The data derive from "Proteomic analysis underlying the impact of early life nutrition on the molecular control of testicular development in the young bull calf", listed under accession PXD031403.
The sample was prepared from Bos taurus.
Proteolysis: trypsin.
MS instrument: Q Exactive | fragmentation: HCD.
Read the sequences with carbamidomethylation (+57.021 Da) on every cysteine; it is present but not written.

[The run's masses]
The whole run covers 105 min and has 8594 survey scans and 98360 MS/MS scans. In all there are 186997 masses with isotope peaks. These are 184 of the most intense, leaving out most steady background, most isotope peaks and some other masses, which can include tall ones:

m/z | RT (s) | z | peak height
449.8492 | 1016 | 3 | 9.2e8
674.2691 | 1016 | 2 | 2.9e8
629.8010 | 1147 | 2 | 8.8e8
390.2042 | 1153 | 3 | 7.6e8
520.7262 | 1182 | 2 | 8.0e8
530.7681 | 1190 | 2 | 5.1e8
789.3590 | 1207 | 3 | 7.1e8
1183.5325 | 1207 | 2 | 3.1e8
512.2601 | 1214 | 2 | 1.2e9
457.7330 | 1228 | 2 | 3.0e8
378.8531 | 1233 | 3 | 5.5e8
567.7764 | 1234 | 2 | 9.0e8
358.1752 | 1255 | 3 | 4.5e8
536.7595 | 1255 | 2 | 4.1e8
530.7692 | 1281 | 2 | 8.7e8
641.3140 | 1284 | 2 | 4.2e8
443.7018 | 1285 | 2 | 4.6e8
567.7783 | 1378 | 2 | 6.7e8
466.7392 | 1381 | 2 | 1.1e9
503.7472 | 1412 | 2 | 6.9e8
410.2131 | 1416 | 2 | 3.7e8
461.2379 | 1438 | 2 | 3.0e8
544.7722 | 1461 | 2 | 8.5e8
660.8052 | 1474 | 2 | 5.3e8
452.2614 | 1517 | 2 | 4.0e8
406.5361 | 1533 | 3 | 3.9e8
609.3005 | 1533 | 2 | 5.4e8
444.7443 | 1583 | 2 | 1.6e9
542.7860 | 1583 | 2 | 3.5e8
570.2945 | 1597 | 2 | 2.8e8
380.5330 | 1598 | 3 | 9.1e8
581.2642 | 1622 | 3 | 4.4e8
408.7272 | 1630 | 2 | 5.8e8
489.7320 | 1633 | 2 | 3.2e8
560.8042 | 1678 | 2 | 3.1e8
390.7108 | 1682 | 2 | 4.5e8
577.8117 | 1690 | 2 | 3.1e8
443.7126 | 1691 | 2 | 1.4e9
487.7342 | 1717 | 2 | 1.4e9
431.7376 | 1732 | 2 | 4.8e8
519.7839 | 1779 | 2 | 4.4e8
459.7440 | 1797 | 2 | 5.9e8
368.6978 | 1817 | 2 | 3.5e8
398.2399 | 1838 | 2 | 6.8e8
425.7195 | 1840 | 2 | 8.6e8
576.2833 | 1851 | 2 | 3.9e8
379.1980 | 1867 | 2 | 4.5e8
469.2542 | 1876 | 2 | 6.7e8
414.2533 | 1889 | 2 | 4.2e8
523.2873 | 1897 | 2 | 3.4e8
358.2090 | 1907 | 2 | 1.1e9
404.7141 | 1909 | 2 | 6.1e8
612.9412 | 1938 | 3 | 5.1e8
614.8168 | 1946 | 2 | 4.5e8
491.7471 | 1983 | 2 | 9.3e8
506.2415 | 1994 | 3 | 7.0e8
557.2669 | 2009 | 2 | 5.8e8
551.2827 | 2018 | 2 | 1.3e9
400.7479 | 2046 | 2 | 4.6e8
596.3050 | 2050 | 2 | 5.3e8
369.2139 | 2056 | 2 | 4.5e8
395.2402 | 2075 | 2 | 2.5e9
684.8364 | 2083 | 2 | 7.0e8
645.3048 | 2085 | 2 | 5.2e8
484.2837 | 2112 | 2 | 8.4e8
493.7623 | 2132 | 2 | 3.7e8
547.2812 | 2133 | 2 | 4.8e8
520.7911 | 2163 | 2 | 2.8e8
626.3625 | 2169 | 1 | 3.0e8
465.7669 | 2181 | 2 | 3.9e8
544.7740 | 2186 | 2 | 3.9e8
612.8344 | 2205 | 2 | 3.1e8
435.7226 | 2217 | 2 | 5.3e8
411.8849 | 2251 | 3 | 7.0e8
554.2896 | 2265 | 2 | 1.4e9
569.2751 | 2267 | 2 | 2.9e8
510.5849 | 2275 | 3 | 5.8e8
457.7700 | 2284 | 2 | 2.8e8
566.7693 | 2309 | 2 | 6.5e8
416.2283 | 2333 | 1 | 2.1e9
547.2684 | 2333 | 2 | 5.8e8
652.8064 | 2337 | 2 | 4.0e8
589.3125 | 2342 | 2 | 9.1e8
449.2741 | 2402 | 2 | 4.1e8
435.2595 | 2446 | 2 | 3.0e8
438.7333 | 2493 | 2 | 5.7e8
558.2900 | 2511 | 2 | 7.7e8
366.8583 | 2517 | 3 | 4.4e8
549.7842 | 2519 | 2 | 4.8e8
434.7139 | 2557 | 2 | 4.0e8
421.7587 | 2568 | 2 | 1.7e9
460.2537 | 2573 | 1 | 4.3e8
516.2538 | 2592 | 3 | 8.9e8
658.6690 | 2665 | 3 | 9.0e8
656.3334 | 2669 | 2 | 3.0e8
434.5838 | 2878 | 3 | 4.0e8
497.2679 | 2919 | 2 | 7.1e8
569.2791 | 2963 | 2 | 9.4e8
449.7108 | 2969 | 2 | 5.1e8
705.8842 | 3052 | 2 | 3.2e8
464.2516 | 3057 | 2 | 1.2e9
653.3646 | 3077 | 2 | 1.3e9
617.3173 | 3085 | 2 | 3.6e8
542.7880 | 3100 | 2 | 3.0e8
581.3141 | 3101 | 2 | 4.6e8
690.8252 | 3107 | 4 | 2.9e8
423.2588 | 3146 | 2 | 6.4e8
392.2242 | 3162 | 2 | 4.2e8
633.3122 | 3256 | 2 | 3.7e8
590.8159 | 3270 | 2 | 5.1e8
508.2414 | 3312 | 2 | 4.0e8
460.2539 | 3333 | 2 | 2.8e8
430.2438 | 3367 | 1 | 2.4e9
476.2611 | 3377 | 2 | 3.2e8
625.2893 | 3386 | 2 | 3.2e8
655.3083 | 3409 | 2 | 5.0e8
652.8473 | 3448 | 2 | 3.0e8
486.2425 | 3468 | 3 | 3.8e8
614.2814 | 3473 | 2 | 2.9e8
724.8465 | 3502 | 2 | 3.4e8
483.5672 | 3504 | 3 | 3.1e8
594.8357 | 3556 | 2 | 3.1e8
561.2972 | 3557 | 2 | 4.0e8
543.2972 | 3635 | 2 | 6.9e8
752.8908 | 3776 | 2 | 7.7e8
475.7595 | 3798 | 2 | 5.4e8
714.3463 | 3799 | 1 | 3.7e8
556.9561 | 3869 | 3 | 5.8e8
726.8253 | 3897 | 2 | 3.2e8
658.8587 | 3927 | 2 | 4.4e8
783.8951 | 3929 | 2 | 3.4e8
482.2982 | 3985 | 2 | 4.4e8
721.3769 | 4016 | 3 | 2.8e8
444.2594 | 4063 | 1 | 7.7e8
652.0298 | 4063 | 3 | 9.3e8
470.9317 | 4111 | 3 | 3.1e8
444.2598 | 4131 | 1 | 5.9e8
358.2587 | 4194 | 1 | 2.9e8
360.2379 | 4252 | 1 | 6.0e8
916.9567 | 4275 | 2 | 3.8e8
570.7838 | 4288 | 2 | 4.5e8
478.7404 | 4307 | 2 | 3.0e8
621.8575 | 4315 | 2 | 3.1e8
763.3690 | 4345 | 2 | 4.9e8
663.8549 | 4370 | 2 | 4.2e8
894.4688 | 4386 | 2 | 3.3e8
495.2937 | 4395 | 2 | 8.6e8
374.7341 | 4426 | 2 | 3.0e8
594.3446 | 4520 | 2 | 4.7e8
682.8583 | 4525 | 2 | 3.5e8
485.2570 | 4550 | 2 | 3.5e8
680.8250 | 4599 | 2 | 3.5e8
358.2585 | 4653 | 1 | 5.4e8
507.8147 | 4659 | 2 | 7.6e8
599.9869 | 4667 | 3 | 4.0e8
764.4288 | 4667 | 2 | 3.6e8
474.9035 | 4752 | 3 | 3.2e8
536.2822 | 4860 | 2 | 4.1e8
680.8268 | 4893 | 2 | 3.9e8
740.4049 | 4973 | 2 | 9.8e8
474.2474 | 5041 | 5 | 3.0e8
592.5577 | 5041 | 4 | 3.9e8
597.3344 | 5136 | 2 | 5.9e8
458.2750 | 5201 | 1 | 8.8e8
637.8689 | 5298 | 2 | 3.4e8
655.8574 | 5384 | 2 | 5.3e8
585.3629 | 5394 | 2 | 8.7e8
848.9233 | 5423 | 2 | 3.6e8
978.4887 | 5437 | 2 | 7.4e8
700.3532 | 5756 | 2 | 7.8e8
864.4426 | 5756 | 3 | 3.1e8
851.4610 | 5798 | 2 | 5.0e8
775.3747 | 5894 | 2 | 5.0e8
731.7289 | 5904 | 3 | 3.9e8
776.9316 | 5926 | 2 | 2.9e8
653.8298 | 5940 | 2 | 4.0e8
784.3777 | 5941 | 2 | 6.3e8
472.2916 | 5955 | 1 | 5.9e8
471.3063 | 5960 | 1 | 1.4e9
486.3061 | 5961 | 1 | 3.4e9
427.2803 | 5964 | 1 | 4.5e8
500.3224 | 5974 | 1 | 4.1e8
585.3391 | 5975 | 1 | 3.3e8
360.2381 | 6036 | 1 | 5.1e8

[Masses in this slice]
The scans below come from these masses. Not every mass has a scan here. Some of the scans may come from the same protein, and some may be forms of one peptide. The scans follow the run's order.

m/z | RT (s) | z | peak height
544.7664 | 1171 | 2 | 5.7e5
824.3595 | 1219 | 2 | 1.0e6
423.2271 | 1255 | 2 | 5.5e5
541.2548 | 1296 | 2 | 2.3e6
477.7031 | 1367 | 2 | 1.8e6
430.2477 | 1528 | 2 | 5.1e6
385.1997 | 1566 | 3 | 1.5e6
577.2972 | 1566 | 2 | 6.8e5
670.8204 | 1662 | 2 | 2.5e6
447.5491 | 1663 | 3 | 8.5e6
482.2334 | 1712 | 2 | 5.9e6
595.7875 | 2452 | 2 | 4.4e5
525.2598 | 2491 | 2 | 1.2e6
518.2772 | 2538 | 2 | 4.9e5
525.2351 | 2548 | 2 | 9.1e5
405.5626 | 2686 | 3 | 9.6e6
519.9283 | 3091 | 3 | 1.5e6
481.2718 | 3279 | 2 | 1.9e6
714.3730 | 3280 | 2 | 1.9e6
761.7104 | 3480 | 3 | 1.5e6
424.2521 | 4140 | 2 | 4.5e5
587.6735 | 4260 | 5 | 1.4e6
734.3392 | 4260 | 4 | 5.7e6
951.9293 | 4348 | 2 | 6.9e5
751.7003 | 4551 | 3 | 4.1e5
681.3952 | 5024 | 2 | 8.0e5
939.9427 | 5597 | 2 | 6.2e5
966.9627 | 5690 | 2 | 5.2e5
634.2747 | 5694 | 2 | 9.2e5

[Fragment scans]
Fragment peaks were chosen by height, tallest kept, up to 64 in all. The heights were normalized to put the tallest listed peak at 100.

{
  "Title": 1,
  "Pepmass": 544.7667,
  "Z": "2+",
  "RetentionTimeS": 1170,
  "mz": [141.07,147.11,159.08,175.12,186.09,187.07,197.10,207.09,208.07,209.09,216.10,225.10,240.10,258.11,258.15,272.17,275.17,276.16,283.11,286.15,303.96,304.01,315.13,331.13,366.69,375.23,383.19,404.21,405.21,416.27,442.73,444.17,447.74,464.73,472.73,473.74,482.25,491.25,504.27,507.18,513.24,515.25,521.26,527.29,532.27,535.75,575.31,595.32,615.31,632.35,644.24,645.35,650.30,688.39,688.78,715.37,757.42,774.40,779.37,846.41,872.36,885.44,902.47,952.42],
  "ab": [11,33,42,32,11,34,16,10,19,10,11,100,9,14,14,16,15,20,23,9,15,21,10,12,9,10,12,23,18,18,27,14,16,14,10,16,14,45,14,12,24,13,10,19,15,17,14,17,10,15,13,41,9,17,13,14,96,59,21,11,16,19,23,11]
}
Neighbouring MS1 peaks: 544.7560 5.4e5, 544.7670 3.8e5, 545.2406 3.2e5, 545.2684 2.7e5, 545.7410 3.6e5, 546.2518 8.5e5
Peptide call: DAQELQEGAK
Posterior probability: 99%
Interpreted peaks: [(147.11, "y1"), (275.17, "y3"), (404.21, "y4"), (532.27, "y5"), (645.35, "y6"), (774.40, "y7"), (902.47, "y8"), (187.07, "b2"), (315.13, "b3"), (444.17, "b4"), (258.15, "y3-NH3"), (515.25, "y5-NH3"), (885.44, "y8-NH3"), (442.73, "y8-H2O^2"), (159.08, "a2"), (240.10, "int(EGA-H2O)"), (258.11, "int(EGA)")]

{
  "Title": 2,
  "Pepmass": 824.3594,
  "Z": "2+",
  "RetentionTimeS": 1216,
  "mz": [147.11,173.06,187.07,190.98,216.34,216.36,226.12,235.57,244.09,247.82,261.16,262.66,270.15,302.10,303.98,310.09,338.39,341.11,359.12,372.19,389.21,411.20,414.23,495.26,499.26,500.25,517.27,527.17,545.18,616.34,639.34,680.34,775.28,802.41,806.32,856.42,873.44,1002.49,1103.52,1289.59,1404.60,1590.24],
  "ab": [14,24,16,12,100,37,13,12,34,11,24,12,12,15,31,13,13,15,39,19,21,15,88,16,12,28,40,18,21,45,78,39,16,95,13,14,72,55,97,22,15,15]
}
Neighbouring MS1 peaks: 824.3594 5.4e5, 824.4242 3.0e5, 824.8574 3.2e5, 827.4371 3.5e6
Peptide call: DGADGETEAGEVQQNK
Posterior probability: 99%
Interpreted peaks: [(147.11, "y1"), (261.16, "y2"), (389.21, "y3"), (517.27, "y4"), (616.34, "y5"), (802.41, "y7"), (873.44, "y8"), (1002.49, "y9"), (1103.52, "y10"), (1289.59, "y12"), (173.06, "b2"), (244.09, "b3"), (359.12, "b4"), (545.18, "b6"), (775.28, "b8"), (372.19, "y3-NH3"), (499.26, "y4-H2O"), (500.25, "y4-NH3"), (856.42, "y8-NH3"), (341.11, "b4-H2O"), (527.17, "b6-H2O"), (187.07, "int(AD)"), (302.10, "int(DGE)")]

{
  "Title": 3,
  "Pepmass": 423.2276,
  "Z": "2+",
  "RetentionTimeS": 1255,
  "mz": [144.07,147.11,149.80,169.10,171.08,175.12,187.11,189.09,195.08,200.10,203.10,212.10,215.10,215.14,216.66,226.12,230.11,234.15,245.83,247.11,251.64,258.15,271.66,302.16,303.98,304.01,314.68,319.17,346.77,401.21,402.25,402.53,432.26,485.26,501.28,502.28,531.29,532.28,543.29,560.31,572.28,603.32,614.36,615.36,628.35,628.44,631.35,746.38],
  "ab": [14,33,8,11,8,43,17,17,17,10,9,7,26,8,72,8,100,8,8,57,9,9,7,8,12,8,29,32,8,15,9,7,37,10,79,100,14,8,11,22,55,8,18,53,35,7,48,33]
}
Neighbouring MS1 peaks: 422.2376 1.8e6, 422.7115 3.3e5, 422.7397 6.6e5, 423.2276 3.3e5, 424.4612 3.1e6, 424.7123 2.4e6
Peptide call: VDAQLSGR
Posterior probability: 99%
Interpreted peaks: [(175.12, "y1"), (319.17, "y3"), (432.26, "y4"), (560.31, "y5"), (631.35, "y6"), (746.38, "y7"), (215.10, "b2"), (543.29, "y5-NH3"), (271.66, "y5-H2O^2"), (187.11, "a2"), (258.15, "a3")]

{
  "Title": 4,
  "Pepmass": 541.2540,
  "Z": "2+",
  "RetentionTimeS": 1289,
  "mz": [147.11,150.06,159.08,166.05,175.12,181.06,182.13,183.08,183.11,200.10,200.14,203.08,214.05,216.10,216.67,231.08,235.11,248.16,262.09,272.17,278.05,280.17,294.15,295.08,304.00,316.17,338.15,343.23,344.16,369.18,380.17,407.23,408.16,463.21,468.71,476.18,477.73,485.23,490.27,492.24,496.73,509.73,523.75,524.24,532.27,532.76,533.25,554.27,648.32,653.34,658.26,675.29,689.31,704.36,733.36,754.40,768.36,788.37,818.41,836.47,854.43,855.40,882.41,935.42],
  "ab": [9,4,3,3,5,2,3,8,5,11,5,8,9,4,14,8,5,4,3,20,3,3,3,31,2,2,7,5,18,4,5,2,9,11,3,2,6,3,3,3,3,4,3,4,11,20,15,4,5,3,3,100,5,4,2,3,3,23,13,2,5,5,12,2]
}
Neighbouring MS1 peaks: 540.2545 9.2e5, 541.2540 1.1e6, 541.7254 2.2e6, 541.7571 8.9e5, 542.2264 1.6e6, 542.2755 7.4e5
Peptide call: AQNDVM[Oxidation]IM[Oxidation]K
Posterior probability: 99%
Interpreted peaks: [(147.11, "y1"), (294.15, "y2"), (407.23, "y3"), (554.27, "y4"), (653.34, "y5"), (768.36, "y6"), (882.41, "y7"), (200.10, "b2"), (343.23, "y3-CH4SO"), (490.27, "y4-CH4SO"), (704.36, "y6-CH4SO"), (818.41, "y7-CH4SO"), (496.73, "y8-H2O^2"), (183.08, "b2-NH3"), (658.26, "b6-NH3")]
Probably co-isolated: M[Oxidation]M[Oxidation]IPDCQR (2+), giving y1 175.12, b2 295.08, b3 408.16, y3 463.21, y5 675.29, y6 788.37

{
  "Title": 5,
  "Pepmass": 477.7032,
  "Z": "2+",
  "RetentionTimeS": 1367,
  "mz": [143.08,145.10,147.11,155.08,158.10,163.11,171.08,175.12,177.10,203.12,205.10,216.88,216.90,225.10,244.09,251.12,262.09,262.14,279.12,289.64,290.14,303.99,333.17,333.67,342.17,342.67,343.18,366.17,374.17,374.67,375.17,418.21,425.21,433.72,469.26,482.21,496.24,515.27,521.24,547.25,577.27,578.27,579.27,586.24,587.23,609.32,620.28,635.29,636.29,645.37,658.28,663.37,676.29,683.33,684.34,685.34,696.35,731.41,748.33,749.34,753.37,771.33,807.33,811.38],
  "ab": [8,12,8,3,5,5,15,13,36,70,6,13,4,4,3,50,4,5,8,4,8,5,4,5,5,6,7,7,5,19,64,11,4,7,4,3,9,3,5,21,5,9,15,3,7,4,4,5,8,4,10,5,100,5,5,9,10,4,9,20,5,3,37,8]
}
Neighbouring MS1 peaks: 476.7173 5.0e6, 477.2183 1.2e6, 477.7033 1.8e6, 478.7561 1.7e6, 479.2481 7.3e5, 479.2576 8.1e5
Peptide call: FMEENER
Posterior probability: 99%
Interpreted peaks: [(175.12, "y1"), (418.21, "y3"), (547.25, "y4"), (676.29, "y5"), (807.33, "y6"), (279.12, "b2"), (658.28, "y5-H2O"), (251.12, "a2")]
Probably co-isolated: GSDSIAYDK (2+), giving y1 147.11, y2 262.14, y4 496.24, y5 609.32, y6 696.35, y7 811.38

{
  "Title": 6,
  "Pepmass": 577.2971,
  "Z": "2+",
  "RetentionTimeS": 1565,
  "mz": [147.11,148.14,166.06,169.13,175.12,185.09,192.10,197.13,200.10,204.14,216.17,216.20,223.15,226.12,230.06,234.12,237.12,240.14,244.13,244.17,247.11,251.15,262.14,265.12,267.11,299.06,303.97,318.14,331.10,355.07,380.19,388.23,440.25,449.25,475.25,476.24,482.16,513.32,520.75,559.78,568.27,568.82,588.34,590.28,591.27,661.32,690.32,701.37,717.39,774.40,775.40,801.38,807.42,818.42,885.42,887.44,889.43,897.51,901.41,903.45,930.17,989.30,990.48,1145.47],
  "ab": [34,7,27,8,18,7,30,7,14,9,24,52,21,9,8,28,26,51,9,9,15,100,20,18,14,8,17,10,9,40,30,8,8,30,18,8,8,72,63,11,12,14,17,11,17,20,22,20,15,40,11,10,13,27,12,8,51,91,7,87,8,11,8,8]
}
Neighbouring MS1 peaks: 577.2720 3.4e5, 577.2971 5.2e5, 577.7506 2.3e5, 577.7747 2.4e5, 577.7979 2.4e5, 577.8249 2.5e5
Peptide call: LHELADNVDK
Posterior probability: 99%
Interpreted peaks: [(147.11, "y1"), (262.14, "y2"), (475.25, "y4"), (590.28, "y5"), (661.32, "y6"), (774.40, "y7"), (903.45, "y8"), (520.75, "y9^2"), (251.15, "b2"), (380.19, "b3"), (244.13, "y2-H2O"), (885.42, "y8-H2O"), (223.15, "a2")]

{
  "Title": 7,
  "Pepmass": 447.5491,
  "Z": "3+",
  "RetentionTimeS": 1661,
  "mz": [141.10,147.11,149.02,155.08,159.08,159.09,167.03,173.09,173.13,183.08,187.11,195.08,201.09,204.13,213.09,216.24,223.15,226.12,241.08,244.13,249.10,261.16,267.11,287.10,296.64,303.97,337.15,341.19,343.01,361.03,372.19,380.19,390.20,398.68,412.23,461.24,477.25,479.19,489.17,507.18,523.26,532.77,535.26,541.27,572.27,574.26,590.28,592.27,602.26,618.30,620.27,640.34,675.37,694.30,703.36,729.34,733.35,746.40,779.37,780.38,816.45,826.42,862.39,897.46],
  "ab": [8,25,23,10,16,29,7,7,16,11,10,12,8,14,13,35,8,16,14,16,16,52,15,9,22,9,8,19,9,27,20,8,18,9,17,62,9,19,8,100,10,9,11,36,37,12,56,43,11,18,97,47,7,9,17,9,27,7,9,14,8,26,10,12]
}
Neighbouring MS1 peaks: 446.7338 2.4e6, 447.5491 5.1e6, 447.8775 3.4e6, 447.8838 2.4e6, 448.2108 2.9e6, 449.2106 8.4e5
Peptide call: EEEHILEAENK
Posterior probability: 99%
Interpreted peaks: [(147.11, "y1"), (261.16, "y2"), (390.20, "y3"), (461.24, "y4"), (590.28, "y5"), (703.36, "y6"), (816.45, "y7"), (477.25, "y8^2"), (244.13, "y2-NH3"), (372.19, "y3-H2O"), (572.27, "y5-H2O"), (532.77, "y9-H2O^2"), (241.08, "b2-H2O"), (507.18, "b4-H2O"), (620.27, "b5-H2O"), (733.35, "b6-H2O"), (862.39, "b7-H2O"), (173.09, "int(EA-CO)"), (183.08, "int(EA-H2O)"), (201.09, "int(EA)"), (249.10, "int(EH-H2O)"), (267.11, "int(EH)"), (380.19, "int(EHI)")]
Probably co-isolated: ASNGDAWVEAHGK (3+), giving b2 159.08, y2 204.13, y3 341.19, y4 412.23, y5 541.27, y6 640.34, y7 826.42, y8 897.46

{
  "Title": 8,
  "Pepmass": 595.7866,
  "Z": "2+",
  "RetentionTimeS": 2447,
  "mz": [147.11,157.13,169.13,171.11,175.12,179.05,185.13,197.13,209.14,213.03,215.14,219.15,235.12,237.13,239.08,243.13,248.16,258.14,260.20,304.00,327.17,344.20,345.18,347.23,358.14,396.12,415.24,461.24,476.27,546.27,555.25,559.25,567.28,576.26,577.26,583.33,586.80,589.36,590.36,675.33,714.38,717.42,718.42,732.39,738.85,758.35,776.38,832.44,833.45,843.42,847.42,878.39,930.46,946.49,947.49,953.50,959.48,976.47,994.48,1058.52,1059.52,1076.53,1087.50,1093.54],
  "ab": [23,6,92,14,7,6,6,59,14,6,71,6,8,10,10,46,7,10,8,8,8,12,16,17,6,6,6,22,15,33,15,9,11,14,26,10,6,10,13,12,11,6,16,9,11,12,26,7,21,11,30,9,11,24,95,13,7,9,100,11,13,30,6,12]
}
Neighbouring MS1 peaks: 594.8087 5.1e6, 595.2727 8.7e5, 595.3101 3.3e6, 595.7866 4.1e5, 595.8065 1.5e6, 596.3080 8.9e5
Peptide call: NENTGDIQATK
Posterior probability: 99%
Interpreted peaks: [(147.11, "y1"), (248.16, "y2"), (732.39, "y7"), (833.45, "y8"), (947.49, "y9"), (1076.53, "y10"), (358.14, "b3"), (714.38, "y7-H2O"), (930.46, "y9-NH3"), (1058.52, "y10-H2O"), (1059.52, "y10-H2O+i")]

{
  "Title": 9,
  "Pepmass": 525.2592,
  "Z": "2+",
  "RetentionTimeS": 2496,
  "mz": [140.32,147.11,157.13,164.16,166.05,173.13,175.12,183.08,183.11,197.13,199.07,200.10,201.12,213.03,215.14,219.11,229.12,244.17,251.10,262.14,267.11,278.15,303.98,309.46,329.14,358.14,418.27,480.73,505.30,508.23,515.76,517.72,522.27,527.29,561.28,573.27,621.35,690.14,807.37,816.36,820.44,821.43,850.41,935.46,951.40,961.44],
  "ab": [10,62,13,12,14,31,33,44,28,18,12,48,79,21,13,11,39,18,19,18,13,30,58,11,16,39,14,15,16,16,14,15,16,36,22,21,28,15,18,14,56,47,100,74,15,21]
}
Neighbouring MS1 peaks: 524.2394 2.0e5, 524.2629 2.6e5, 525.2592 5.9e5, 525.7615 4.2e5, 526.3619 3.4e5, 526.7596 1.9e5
Relative to scan 4, the neutral mass is about 31.99 Da lighter. The peaks in common include scan 4's b2 and y1. Moved by the same mass: scan 4's y4 to 522.27, y5 to 621.35, y7 to 850.41.
Peptide call: AQNDVMIMK
Posterior probability: 99%
Interpreted peaks: [(147.11, "y1"), (278.15, "y2"), (522.27, "y4"), (621.35, "y5"), (850.41, "y7"), (200.10, "b2"), (961.44, "y8-NH3"), (183.08, "b2-NH3"), (329.14, "int(NDV)")]

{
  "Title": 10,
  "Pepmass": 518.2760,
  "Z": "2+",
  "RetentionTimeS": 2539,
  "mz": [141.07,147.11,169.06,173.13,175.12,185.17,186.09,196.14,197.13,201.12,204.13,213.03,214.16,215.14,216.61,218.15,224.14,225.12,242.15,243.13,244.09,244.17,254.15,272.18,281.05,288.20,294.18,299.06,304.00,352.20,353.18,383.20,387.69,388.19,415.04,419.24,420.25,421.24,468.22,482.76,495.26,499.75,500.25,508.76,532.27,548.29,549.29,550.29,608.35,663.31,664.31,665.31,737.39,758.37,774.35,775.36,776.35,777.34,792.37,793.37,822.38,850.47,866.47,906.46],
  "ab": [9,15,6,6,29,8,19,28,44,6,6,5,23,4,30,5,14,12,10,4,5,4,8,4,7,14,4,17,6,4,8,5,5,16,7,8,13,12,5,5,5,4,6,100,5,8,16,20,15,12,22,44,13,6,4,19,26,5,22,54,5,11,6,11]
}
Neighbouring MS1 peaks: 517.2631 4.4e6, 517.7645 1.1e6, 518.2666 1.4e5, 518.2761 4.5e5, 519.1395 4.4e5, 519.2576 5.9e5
Peptide call: ANLEINYAK
Posterior probability: 90%
Interpreted peaks: [(147.11, "y1"), (218.15, "y2"), (495.26, "y4"), (608.35, "y5"), (737.39, "y6"), (850.47, "y7"), (482.76, "y8^2"), (186.09, "b2"), (201.12, "y2-NH3"), (169.06, "b2-NH3")]

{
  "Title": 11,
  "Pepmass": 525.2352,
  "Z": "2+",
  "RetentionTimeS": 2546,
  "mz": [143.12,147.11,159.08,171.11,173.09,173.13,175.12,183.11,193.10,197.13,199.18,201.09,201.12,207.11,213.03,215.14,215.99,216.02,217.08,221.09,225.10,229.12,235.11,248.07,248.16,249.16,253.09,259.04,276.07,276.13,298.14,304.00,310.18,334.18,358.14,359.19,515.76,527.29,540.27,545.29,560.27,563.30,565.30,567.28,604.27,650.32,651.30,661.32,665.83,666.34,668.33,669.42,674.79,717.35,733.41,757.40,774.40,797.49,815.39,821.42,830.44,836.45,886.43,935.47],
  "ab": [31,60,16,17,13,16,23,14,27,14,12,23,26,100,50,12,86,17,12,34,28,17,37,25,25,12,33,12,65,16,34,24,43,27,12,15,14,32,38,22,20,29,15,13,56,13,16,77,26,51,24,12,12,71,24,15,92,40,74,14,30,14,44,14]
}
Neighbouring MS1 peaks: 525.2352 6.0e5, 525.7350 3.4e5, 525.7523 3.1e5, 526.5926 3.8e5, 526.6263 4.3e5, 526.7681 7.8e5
Peptide call: DCLTSYYK
Posterior probability: 99%
Interpreted peaks: [(147.11, "y1"), (310.18, "y2"), (560.27, "y4"), (661.32, "y5"), (774.40, "y6"), (276.07, "b2"), (248.07, "a2")]

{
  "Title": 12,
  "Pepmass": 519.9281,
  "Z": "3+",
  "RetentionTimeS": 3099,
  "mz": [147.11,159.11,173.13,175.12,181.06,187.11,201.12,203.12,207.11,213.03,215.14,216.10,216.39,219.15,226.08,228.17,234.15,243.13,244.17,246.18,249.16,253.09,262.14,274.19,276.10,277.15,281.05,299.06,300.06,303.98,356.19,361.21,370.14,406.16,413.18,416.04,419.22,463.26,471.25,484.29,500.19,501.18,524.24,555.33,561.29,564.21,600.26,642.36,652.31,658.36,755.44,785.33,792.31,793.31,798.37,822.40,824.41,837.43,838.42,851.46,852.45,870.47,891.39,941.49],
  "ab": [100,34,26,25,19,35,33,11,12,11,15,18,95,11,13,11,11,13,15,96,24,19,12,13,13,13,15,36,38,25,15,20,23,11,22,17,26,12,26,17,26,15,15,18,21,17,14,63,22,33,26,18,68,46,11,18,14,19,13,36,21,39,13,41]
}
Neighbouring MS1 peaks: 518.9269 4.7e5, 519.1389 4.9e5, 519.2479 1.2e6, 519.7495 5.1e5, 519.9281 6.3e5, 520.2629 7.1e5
Peptide call: QNSGMVADLSAHSLK
Posterior probability: 99%
Interpreted peaks: [(147.11, "y1"), (484.29, "y4"), (555.33, "y5"), (642.36, "y6"), (755.44, "y7"), (870.47, "y8"), (941.49, "y9"), (471.25, "y9^2"), (852.45, "y8-H2O"), (226.08, "b2-NH3"), (370.14, "b4-NH3"), (500.19, "b5-H2O"), (501.18, "b5-NH3"), (785.33, "b8-H2O"), (276.10, "int(SGM)")]

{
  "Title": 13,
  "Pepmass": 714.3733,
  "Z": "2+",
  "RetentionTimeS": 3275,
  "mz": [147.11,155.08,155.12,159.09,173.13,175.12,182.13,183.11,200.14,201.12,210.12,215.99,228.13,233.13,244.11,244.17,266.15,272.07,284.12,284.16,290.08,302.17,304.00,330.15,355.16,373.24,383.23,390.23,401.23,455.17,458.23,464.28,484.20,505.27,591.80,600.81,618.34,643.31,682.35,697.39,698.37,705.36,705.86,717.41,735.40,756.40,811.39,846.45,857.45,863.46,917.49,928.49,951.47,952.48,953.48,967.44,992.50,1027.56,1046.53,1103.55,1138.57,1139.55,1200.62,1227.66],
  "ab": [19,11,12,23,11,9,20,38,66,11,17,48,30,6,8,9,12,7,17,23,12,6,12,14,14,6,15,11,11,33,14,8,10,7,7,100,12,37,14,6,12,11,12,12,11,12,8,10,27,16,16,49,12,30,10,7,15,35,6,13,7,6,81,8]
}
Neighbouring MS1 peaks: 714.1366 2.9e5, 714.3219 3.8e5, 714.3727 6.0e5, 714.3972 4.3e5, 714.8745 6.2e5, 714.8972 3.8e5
Peptide call: QVPGEAEVLDTAAK
Posterior probability: 99%
Interpreted peaks: [(147.11, "y1"), (390.23, "y4"), (505.27, "y5"), (618.34, "y6"), (717.41, "y7"), (846.45, "y8"), (917.49, "y9"), (1046.53, "y10"), (1103.55, "y11"), (1200.62, "y12"), (600.81, "y12^2"), (228.13, "b2"), (1139.55, "b11"), (201.12, "y2-NH3"), (591.80, "y12-H2O^2"), (210.12, "b2-H2O"), (200.14, "a2"), (705.36, "p-H2O^2"), (705.86, "p-NH3^2"), (284.12, "int(PGE)"), (355.16, "int(PGEA)"), (484.20, "int(PGEAE)")]

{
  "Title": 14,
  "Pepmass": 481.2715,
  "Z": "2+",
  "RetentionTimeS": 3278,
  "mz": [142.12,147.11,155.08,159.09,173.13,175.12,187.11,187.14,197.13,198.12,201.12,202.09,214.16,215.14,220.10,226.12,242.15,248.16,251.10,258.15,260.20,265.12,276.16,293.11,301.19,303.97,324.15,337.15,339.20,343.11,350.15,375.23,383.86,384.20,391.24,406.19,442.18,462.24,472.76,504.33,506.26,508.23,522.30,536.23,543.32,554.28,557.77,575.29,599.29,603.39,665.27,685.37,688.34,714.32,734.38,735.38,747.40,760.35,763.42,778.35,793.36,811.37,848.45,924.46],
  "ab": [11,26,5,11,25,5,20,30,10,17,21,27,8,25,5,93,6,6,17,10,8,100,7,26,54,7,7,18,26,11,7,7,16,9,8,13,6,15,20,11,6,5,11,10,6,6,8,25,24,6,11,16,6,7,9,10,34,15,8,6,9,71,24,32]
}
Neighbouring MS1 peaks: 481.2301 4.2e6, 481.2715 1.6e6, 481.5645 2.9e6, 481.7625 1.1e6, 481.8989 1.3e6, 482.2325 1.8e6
Peptide call: ITGFLEPGK
Posterior probability: 99%
Interpreted peaks: [(147.11, "y1"), (301.19, "y3"), (543.32, "y5"), (747.40, "y7"), (848.45, "y8"), (215.14, "b2"), (187.11, "y2-NH3"), (197.13, "b2-H2O"), (187.14, "a2"), (472.76, "p-NH3^2")]
Probably co-isolated: YEPQLPDHWEK (3+), giving y2 276.16, b2 293.11, y3 462.24, y4 599.29, y5 714.32, y6 811.37, y7 924.46

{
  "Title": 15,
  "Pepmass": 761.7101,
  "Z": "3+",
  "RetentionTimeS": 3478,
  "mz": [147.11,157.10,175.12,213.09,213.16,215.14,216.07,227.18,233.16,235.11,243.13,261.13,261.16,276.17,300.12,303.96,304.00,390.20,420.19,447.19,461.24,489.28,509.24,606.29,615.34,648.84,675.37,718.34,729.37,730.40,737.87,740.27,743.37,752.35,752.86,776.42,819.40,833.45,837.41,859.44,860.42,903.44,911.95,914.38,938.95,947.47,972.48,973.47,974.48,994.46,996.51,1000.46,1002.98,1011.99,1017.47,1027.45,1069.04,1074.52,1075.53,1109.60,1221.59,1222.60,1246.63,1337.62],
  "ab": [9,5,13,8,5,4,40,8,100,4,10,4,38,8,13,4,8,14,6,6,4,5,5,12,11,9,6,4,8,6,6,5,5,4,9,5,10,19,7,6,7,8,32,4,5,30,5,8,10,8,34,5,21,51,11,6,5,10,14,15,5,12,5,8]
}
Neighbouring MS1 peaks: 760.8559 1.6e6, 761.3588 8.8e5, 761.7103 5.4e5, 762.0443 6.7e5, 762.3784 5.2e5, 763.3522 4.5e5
Peptide call: FIEAGQYNNHLYGTSVQSVR
Posterior probability: 99%
Interpreted peaks: [(175.12, "y1"), (489.28, "y4"), (675.37, "y6"), (776.42, "y7"), (833.45, "y8"), (996.51, "y9"), (1109.60, "y10"), (737.87, "y13^2"), (819.40, "y14^2"), (911.95, "y16^2"), (947.47, "y17^2"), (1011.99, "y18^2"), (261.16, "b2"), (390.20, "b3"), (461.24, "b4"), (729.37, "y13-NH3^2"), (903.44, "y16-NH3^2"), (938.95, "y17-NH3^2"), (1002.98, "y18-H2O^2"), (233.16, "a2"), (215.14, "int(IE-CO)"), (243.13, "int(IE)")]

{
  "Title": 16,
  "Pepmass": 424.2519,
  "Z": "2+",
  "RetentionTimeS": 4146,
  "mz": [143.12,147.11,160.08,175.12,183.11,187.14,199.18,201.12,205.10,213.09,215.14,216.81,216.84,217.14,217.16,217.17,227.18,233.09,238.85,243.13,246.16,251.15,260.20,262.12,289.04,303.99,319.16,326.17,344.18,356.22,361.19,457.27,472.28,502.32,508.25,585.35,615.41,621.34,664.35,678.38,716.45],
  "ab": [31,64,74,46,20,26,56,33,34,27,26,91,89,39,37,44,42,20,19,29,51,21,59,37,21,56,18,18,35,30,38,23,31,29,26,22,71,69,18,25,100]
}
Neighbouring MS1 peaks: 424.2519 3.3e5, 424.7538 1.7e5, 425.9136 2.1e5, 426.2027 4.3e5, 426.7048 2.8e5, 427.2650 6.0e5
Peptide call: MTLELIK
Posterior probability: 80%
Interpreted peaks: [(147.11, "y1"), (260.20, "y2"), (502.32, "y4"), (615.41, "y5"), (716.45, "y6"), (233.09, "b2"), (205.10, "a2"), (326.17, "int(TLE-H2O)"), (344.18, "int(TLE)"), (356.22, "int(LEL)"), (457.27, "int(TLEL)")]

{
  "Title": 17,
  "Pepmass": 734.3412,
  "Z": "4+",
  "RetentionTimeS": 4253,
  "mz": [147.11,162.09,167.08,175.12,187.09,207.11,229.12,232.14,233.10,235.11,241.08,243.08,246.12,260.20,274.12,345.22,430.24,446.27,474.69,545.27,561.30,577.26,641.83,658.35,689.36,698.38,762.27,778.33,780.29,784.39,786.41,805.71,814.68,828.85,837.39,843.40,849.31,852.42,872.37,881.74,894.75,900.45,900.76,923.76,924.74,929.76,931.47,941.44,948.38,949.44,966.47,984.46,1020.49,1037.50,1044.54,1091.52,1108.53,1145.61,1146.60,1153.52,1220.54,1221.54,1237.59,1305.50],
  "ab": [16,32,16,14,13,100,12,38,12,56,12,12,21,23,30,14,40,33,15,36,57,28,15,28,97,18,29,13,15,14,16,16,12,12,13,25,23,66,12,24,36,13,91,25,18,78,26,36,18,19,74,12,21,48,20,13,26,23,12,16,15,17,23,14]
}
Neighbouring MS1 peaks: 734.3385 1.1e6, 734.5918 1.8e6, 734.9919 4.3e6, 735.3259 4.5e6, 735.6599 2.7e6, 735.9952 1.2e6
Peptide call: FSGDLDDQTCREDLHTLFSNHGEIK
Posterior probability: 99%
Interpreted peaks: [(147.11, "y1"), (260.20, "y2"), (446.27, "y4"), (784.39, "y7"), (931.47, "y8"), (1044.54, "y9"), (1145.61, "y10"), (641.83, "y11^2"), (698.38, "y12^2"), (805.71, "y20^3"), (843.40, "y21^3"), (881.74, "y22^3"), (900.76, "y23^3"), (929.76, "y24^3"), (235.11, "b2"), (689.36, "y12-H2O^2"), (1020.49, "y17-NH3^2"), (274.12, "b3-H2O"), (207.11, "a2"), (229.12, "int(DL)")]
Probably co-isolated: EMEENFSVEAANYQDTIGR (3+), giving y1 175.12, y2 232.14, y3 345.22, y5 561.30, b6 780.29, y7 852.42, y8 966.47, y9 1037.50, y10 1108.53, y11 1237.59

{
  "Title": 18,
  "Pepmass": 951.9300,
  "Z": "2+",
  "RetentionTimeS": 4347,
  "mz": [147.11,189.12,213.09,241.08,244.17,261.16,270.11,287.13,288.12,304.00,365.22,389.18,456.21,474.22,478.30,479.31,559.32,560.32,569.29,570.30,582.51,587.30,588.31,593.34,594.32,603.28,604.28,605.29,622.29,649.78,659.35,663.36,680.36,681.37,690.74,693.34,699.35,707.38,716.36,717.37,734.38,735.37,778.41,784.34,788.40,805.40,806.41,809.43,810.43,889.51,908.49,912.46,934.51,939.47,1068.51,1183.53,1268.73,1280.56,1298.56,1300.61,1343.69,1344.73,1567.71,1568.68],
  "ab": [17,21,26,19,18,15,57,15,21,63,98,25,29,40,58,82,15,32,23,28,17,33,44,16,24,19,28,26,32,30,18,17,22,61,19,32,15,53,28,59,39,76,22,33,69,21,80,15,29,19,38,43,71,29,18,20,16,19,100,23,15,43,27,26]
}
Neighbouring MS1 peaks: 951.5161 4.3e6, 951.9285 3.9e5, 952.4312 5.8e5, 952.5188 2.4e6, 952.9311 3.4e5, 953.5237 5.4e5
Peptide call: VLQQGHFEEDDPDGFLG
Posterior probability: 99%
Interpreted peaks: [(189.12, "y2"), (605.29, "y6"), (663.36, "b6"), (810.43, "b7"), (939.47, "b8"), (1068.51, "b9"), (1183.53, "b10"), (1298.56, "b11"), (649.78, "b11^2"), (784.34, "b14^2"), (1280.56, "b11-H2O")]

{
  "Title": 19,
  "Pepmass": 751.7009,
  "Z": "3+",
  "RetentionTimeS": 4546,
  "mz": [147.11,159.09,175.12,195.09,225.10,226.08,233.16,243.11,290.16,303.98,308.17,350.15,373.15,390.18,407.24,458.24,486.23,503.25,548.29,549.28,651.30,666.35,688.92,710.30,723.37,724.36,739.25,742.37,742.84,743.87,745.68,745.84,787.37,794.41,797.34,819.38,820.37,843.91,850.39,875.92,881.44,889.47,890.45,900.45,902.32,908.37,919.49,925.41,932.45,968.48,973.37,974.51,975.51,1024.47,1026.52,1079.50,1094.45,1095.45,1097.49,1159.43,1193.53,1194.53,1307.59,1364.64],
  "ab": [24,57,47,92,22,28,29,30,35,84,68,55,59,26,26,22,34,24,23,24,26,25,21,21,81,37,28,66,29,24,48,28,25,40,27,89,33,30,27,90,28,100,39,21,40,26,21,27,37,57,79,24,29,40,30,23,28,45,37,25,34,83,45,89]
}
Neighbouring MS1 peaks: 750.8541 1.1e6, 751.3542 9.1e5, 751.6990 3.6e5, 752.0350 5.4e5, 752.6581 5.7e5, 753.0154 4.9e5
Peptide call: QNFLLFDM[Oxidation]TTHPVTNTTEK
Posterior probability: 90%
Interpreted peaks: [(147.11, "y1"), (889.47, "y8"), (1026.52, "y9"), (745.84, "y13^2"), (819.38, "y14^2"), (875.92, "y15^2"), (932.45, "y16^2"), (243.11, "b2"), (390.18, "b3"), (1364.64, "b11"), (787.37, "y14-CH4SO^2"), (225.10, "b2-H2O"), (226.08, "b2-NH3"), (373.15, "b3-NH3"), (486.23, "b4-NH3"), (745.68, "p-H2O^3")]

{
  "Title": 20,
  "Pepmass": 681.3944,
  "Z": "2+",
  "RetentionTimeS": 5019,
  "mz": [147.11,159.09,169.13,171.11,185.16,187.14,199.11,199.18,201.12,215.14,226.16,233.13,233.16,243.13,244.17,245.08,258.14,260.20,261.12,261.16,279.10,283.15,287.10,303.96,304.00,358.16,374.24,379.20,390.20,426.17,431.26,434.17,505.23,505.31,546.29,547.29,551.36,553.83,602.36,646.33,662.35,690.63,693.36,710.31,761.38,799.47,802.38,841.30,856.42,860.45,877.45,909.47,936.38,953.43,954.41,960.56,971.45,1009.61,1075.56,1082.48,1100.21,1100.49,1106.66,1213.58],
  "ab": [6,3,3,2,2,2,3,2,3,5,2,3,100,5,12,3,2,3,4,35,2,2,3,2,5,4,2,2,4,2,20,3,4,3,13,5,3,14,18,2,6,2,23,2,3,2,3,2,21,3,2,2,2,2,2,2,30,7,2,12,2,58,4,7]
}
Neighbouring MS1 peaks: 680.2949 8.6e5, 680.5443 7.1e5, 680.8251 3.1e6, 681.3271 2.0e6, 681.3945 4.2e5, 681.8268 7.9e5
Peptide call: GTPPPIFTPPLPK
Posterior probability: 90%
Interpreted peaks: [(147.11, "y1"), (244.17, "y2"), (551.36, "y5"), (799.47, "y7"), (1009.61, "y9"), (505.31, "y9^2"), (1106.66, "y10"), (553.83, "y10^2"), (602.36, "y11^2"), (226.16, "y2-H2O")]
Probably co-isolated: FLEDYFDGNLK (2+), giving y2 260.20, b2 261.16, y3 374.24, b3 390.20, y4 431.26, b4 505.23, y5 546.29, y6 693.36, y7 856.42, y8 971.45, y9 1100.49, y10 1213.58

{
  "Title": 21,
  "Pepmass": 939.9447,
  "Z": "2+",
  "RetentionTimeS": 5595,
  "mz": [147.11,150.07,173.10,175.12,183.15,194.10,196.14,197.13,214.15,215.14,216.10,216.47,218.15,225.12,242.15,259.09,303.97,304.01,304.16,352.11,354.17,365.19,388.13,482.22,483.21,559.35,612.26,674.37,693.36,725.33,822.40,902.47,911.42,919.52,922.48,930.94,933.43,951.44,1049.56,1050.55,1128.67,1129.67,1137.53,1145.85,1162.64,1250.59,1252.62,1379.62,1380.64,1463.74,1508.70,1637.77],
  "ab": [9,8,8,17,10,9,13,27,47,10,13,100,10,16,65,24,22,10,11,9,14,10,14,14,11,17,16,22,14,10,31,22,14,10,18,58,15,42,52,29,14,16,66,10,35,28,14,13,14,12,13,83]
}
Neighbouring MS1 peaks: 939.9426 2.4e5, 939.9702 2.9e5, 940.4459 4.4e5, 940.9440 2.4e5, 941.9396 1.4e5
Peptide call: QIEEELWEEEFIER
Posterior probability: 99%
Interpreted peaks: [(175.12, "y1"), (304.16, "y2"), (693.36, "y5"), (822.40, "y6"), (951.44, "y7"), (1137.53, "y8"), (1250.59, "y9"), (1379.62, "y10"), (1508.70, "y11"), (242.15, "b2"), (933.43, "y7-H2O"), (225.12, "b2-NH3"), (354.17, "b3-NH3"), (482.22, "b4-H2O"), (483.21, "b4-NH3"), (612.26, "b5-NH3"), (725.33, "b6-NH3"), (911.42, "b7-NH3"), (214.15, "a2"), (930.94, "p-H2O^2"), (259.09, "int(EE)"), (388.13, "int(EEE)")]

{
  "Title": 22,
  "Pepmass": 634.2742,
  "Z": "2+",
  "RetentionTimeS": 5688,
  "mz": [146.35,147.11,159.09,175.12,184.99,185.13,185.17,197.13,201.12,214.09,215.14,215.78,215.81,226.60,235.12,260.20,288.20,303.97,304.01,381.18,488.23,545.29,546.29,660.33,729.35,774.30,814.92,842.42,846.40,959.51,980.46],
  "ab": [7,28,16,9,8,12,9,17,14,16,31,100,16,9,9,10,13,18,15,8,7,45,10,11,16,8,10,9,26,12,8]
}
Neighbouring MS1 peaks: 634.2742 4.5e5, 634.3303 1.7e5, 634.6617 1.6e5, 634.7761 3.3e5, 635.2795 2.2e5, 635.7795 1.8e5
Peptide call: no reliable match

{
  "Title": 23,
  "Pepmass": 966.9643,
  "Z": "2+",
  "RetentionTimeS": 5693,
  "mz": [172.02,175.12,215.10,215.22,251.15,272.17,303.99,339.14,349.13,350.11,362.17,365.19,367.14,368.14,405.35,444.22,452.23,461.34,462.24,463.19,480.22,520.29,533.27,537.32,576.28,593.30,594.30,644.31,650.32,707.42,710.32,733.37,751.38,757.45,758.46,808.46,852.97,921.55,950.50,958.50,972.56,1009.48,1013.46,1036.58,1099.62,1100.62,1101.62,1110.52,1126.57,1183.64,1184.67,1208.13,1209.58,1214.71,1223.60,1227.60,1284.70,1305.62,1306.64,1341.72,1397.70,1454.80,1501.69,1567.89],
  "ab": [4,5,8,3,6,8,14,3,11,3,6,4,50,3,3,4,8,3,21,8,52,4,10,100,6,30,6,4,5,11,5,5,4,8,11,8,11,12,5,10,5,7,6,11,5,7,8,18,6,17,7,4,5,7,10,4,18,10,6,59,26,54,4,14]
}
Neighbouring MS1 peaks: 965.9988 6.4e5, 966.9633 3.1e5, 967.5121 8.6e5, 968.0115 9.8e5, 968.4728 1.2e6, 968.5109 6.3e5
Peptide call: DVFANYLTSNFQAPSMK
Posterior probability: 90%
Interpreted peaks: [(365.19, "y3"), (462.24, "y4"), (533.27, "y5"), (1009.48, "y9"), (1110.52, "y10"), (215.10, "b2"), (362.17, "b3"), (710.32, "b6"), (644.31, "y6-NH3")]
Probably co-isolated: DNHLLGTFDLTGIPPAPR (2+), giving y1 175.12, y2 272.17, b3 367.14, b4 480.22, y5 537.32, b5 593.30, y7 707.42, b7 751.38, y9 921.55, y10 1036.58, b11 1227.60, y12 1284.70, y13 1341.72, b13 1397.70, y14 1454.80, y15 1567.89

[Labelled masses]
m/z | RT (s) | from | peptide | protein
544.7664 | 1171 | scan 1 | DAQELQEGAK | LOC510193 protein (A6QP86)
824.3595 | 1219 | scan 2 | DGADGETEAGEVQQNK | ZCCHC8
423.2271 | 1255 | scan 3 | VDAQLSGR | COL16A1
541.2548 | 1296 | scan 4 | AQNDVM[Oxidation]IM[Oxidation]K | BCAP29
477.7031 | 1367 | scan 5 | FMEENER | BCAP29
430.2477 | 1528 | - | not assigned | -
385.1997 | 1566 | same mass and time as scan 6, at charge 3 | LHELADNVDK | LOC510193 protein (A6QP86)
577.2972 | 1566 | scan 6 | LHELADNVDK | LOC510193 protein (A6QP86)
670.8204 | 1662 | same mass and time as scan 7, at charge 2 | EEEHILEAENK | BCAP29
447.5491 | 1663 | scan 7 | EEEHILEAENK | BCAP29
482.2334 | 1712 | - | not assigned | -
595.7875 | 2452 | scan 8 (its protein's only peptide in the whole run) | NENTGDIQATK | CDH6 (rests on one peptide)
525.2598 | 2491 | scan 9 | AQNDVMIMK | BCAP29
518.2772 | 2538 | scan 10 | ANLEINYAK | NOSTRIN
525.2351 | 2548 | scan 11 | DCLTSYYK | CMC1
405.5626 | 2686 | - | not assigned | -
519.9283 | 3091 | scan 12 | QNSGMVADLSAHSLK | PPP1R7
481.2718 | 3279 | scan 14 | ITGFLEPGK | LBP
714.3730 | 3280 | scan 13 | QVPGEAEVLDTAAK | ZCCHC8
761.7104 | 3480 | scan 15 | FIEAGQYNNHLYGTSVQSVR | DLG1
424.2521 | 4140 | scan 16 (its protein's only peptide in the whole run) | MTLELIK (uncertain) | PPAN, if the peptide is right (rests on one peptide)
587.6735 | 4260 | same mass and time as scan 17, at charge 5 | FSGDLDDQTCREDLHTLFSNHGEIK | SSB
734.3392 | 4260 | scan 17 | FSGDLDDQTCREDLHTLFSNHGEIK | SSB
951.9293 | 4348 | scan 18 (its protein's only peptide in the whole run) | VLQQGHFEEDDPDGFLG | C7H19orf67 (rests on one peptide)
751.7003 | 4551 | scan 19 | QNFLLFDM[Oxidation]TTHPVTNTTEK | GOLPH3L
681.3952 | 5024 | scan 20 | GTPPPIFTPPLPK | ZCCHC8
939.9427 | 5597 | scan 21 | QIEEELWEEEFIER | PAIP2
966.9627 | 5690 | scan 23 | DVFANYLTSNFQAPSMK | ZCCHC8
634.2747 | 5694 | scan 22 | not assigned | -

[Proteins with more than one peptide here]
- Scans 1 and 6: 2 peptides of LOC510193 protein (LOC510193, A6QP86). These scans cover residues 106-115 and 283-292 of its 321 residues.
- Scans 2, 13, 20 and 23: 4 peptides of Zinc finger CCHC domain-containing protein 8 (ZCCHC8, F1MM78). These scans cover residues 339-354, 396-412, 478-490 and 576-589 of its 707 residues.
- Scans 4, 5, 7 and 9: 3 peptides of B-cell receptor-associated protein 29 (BCAP29, Q32KL9). These scans cover residues 151-157, 168-178 and 201-209 of its 240 residues.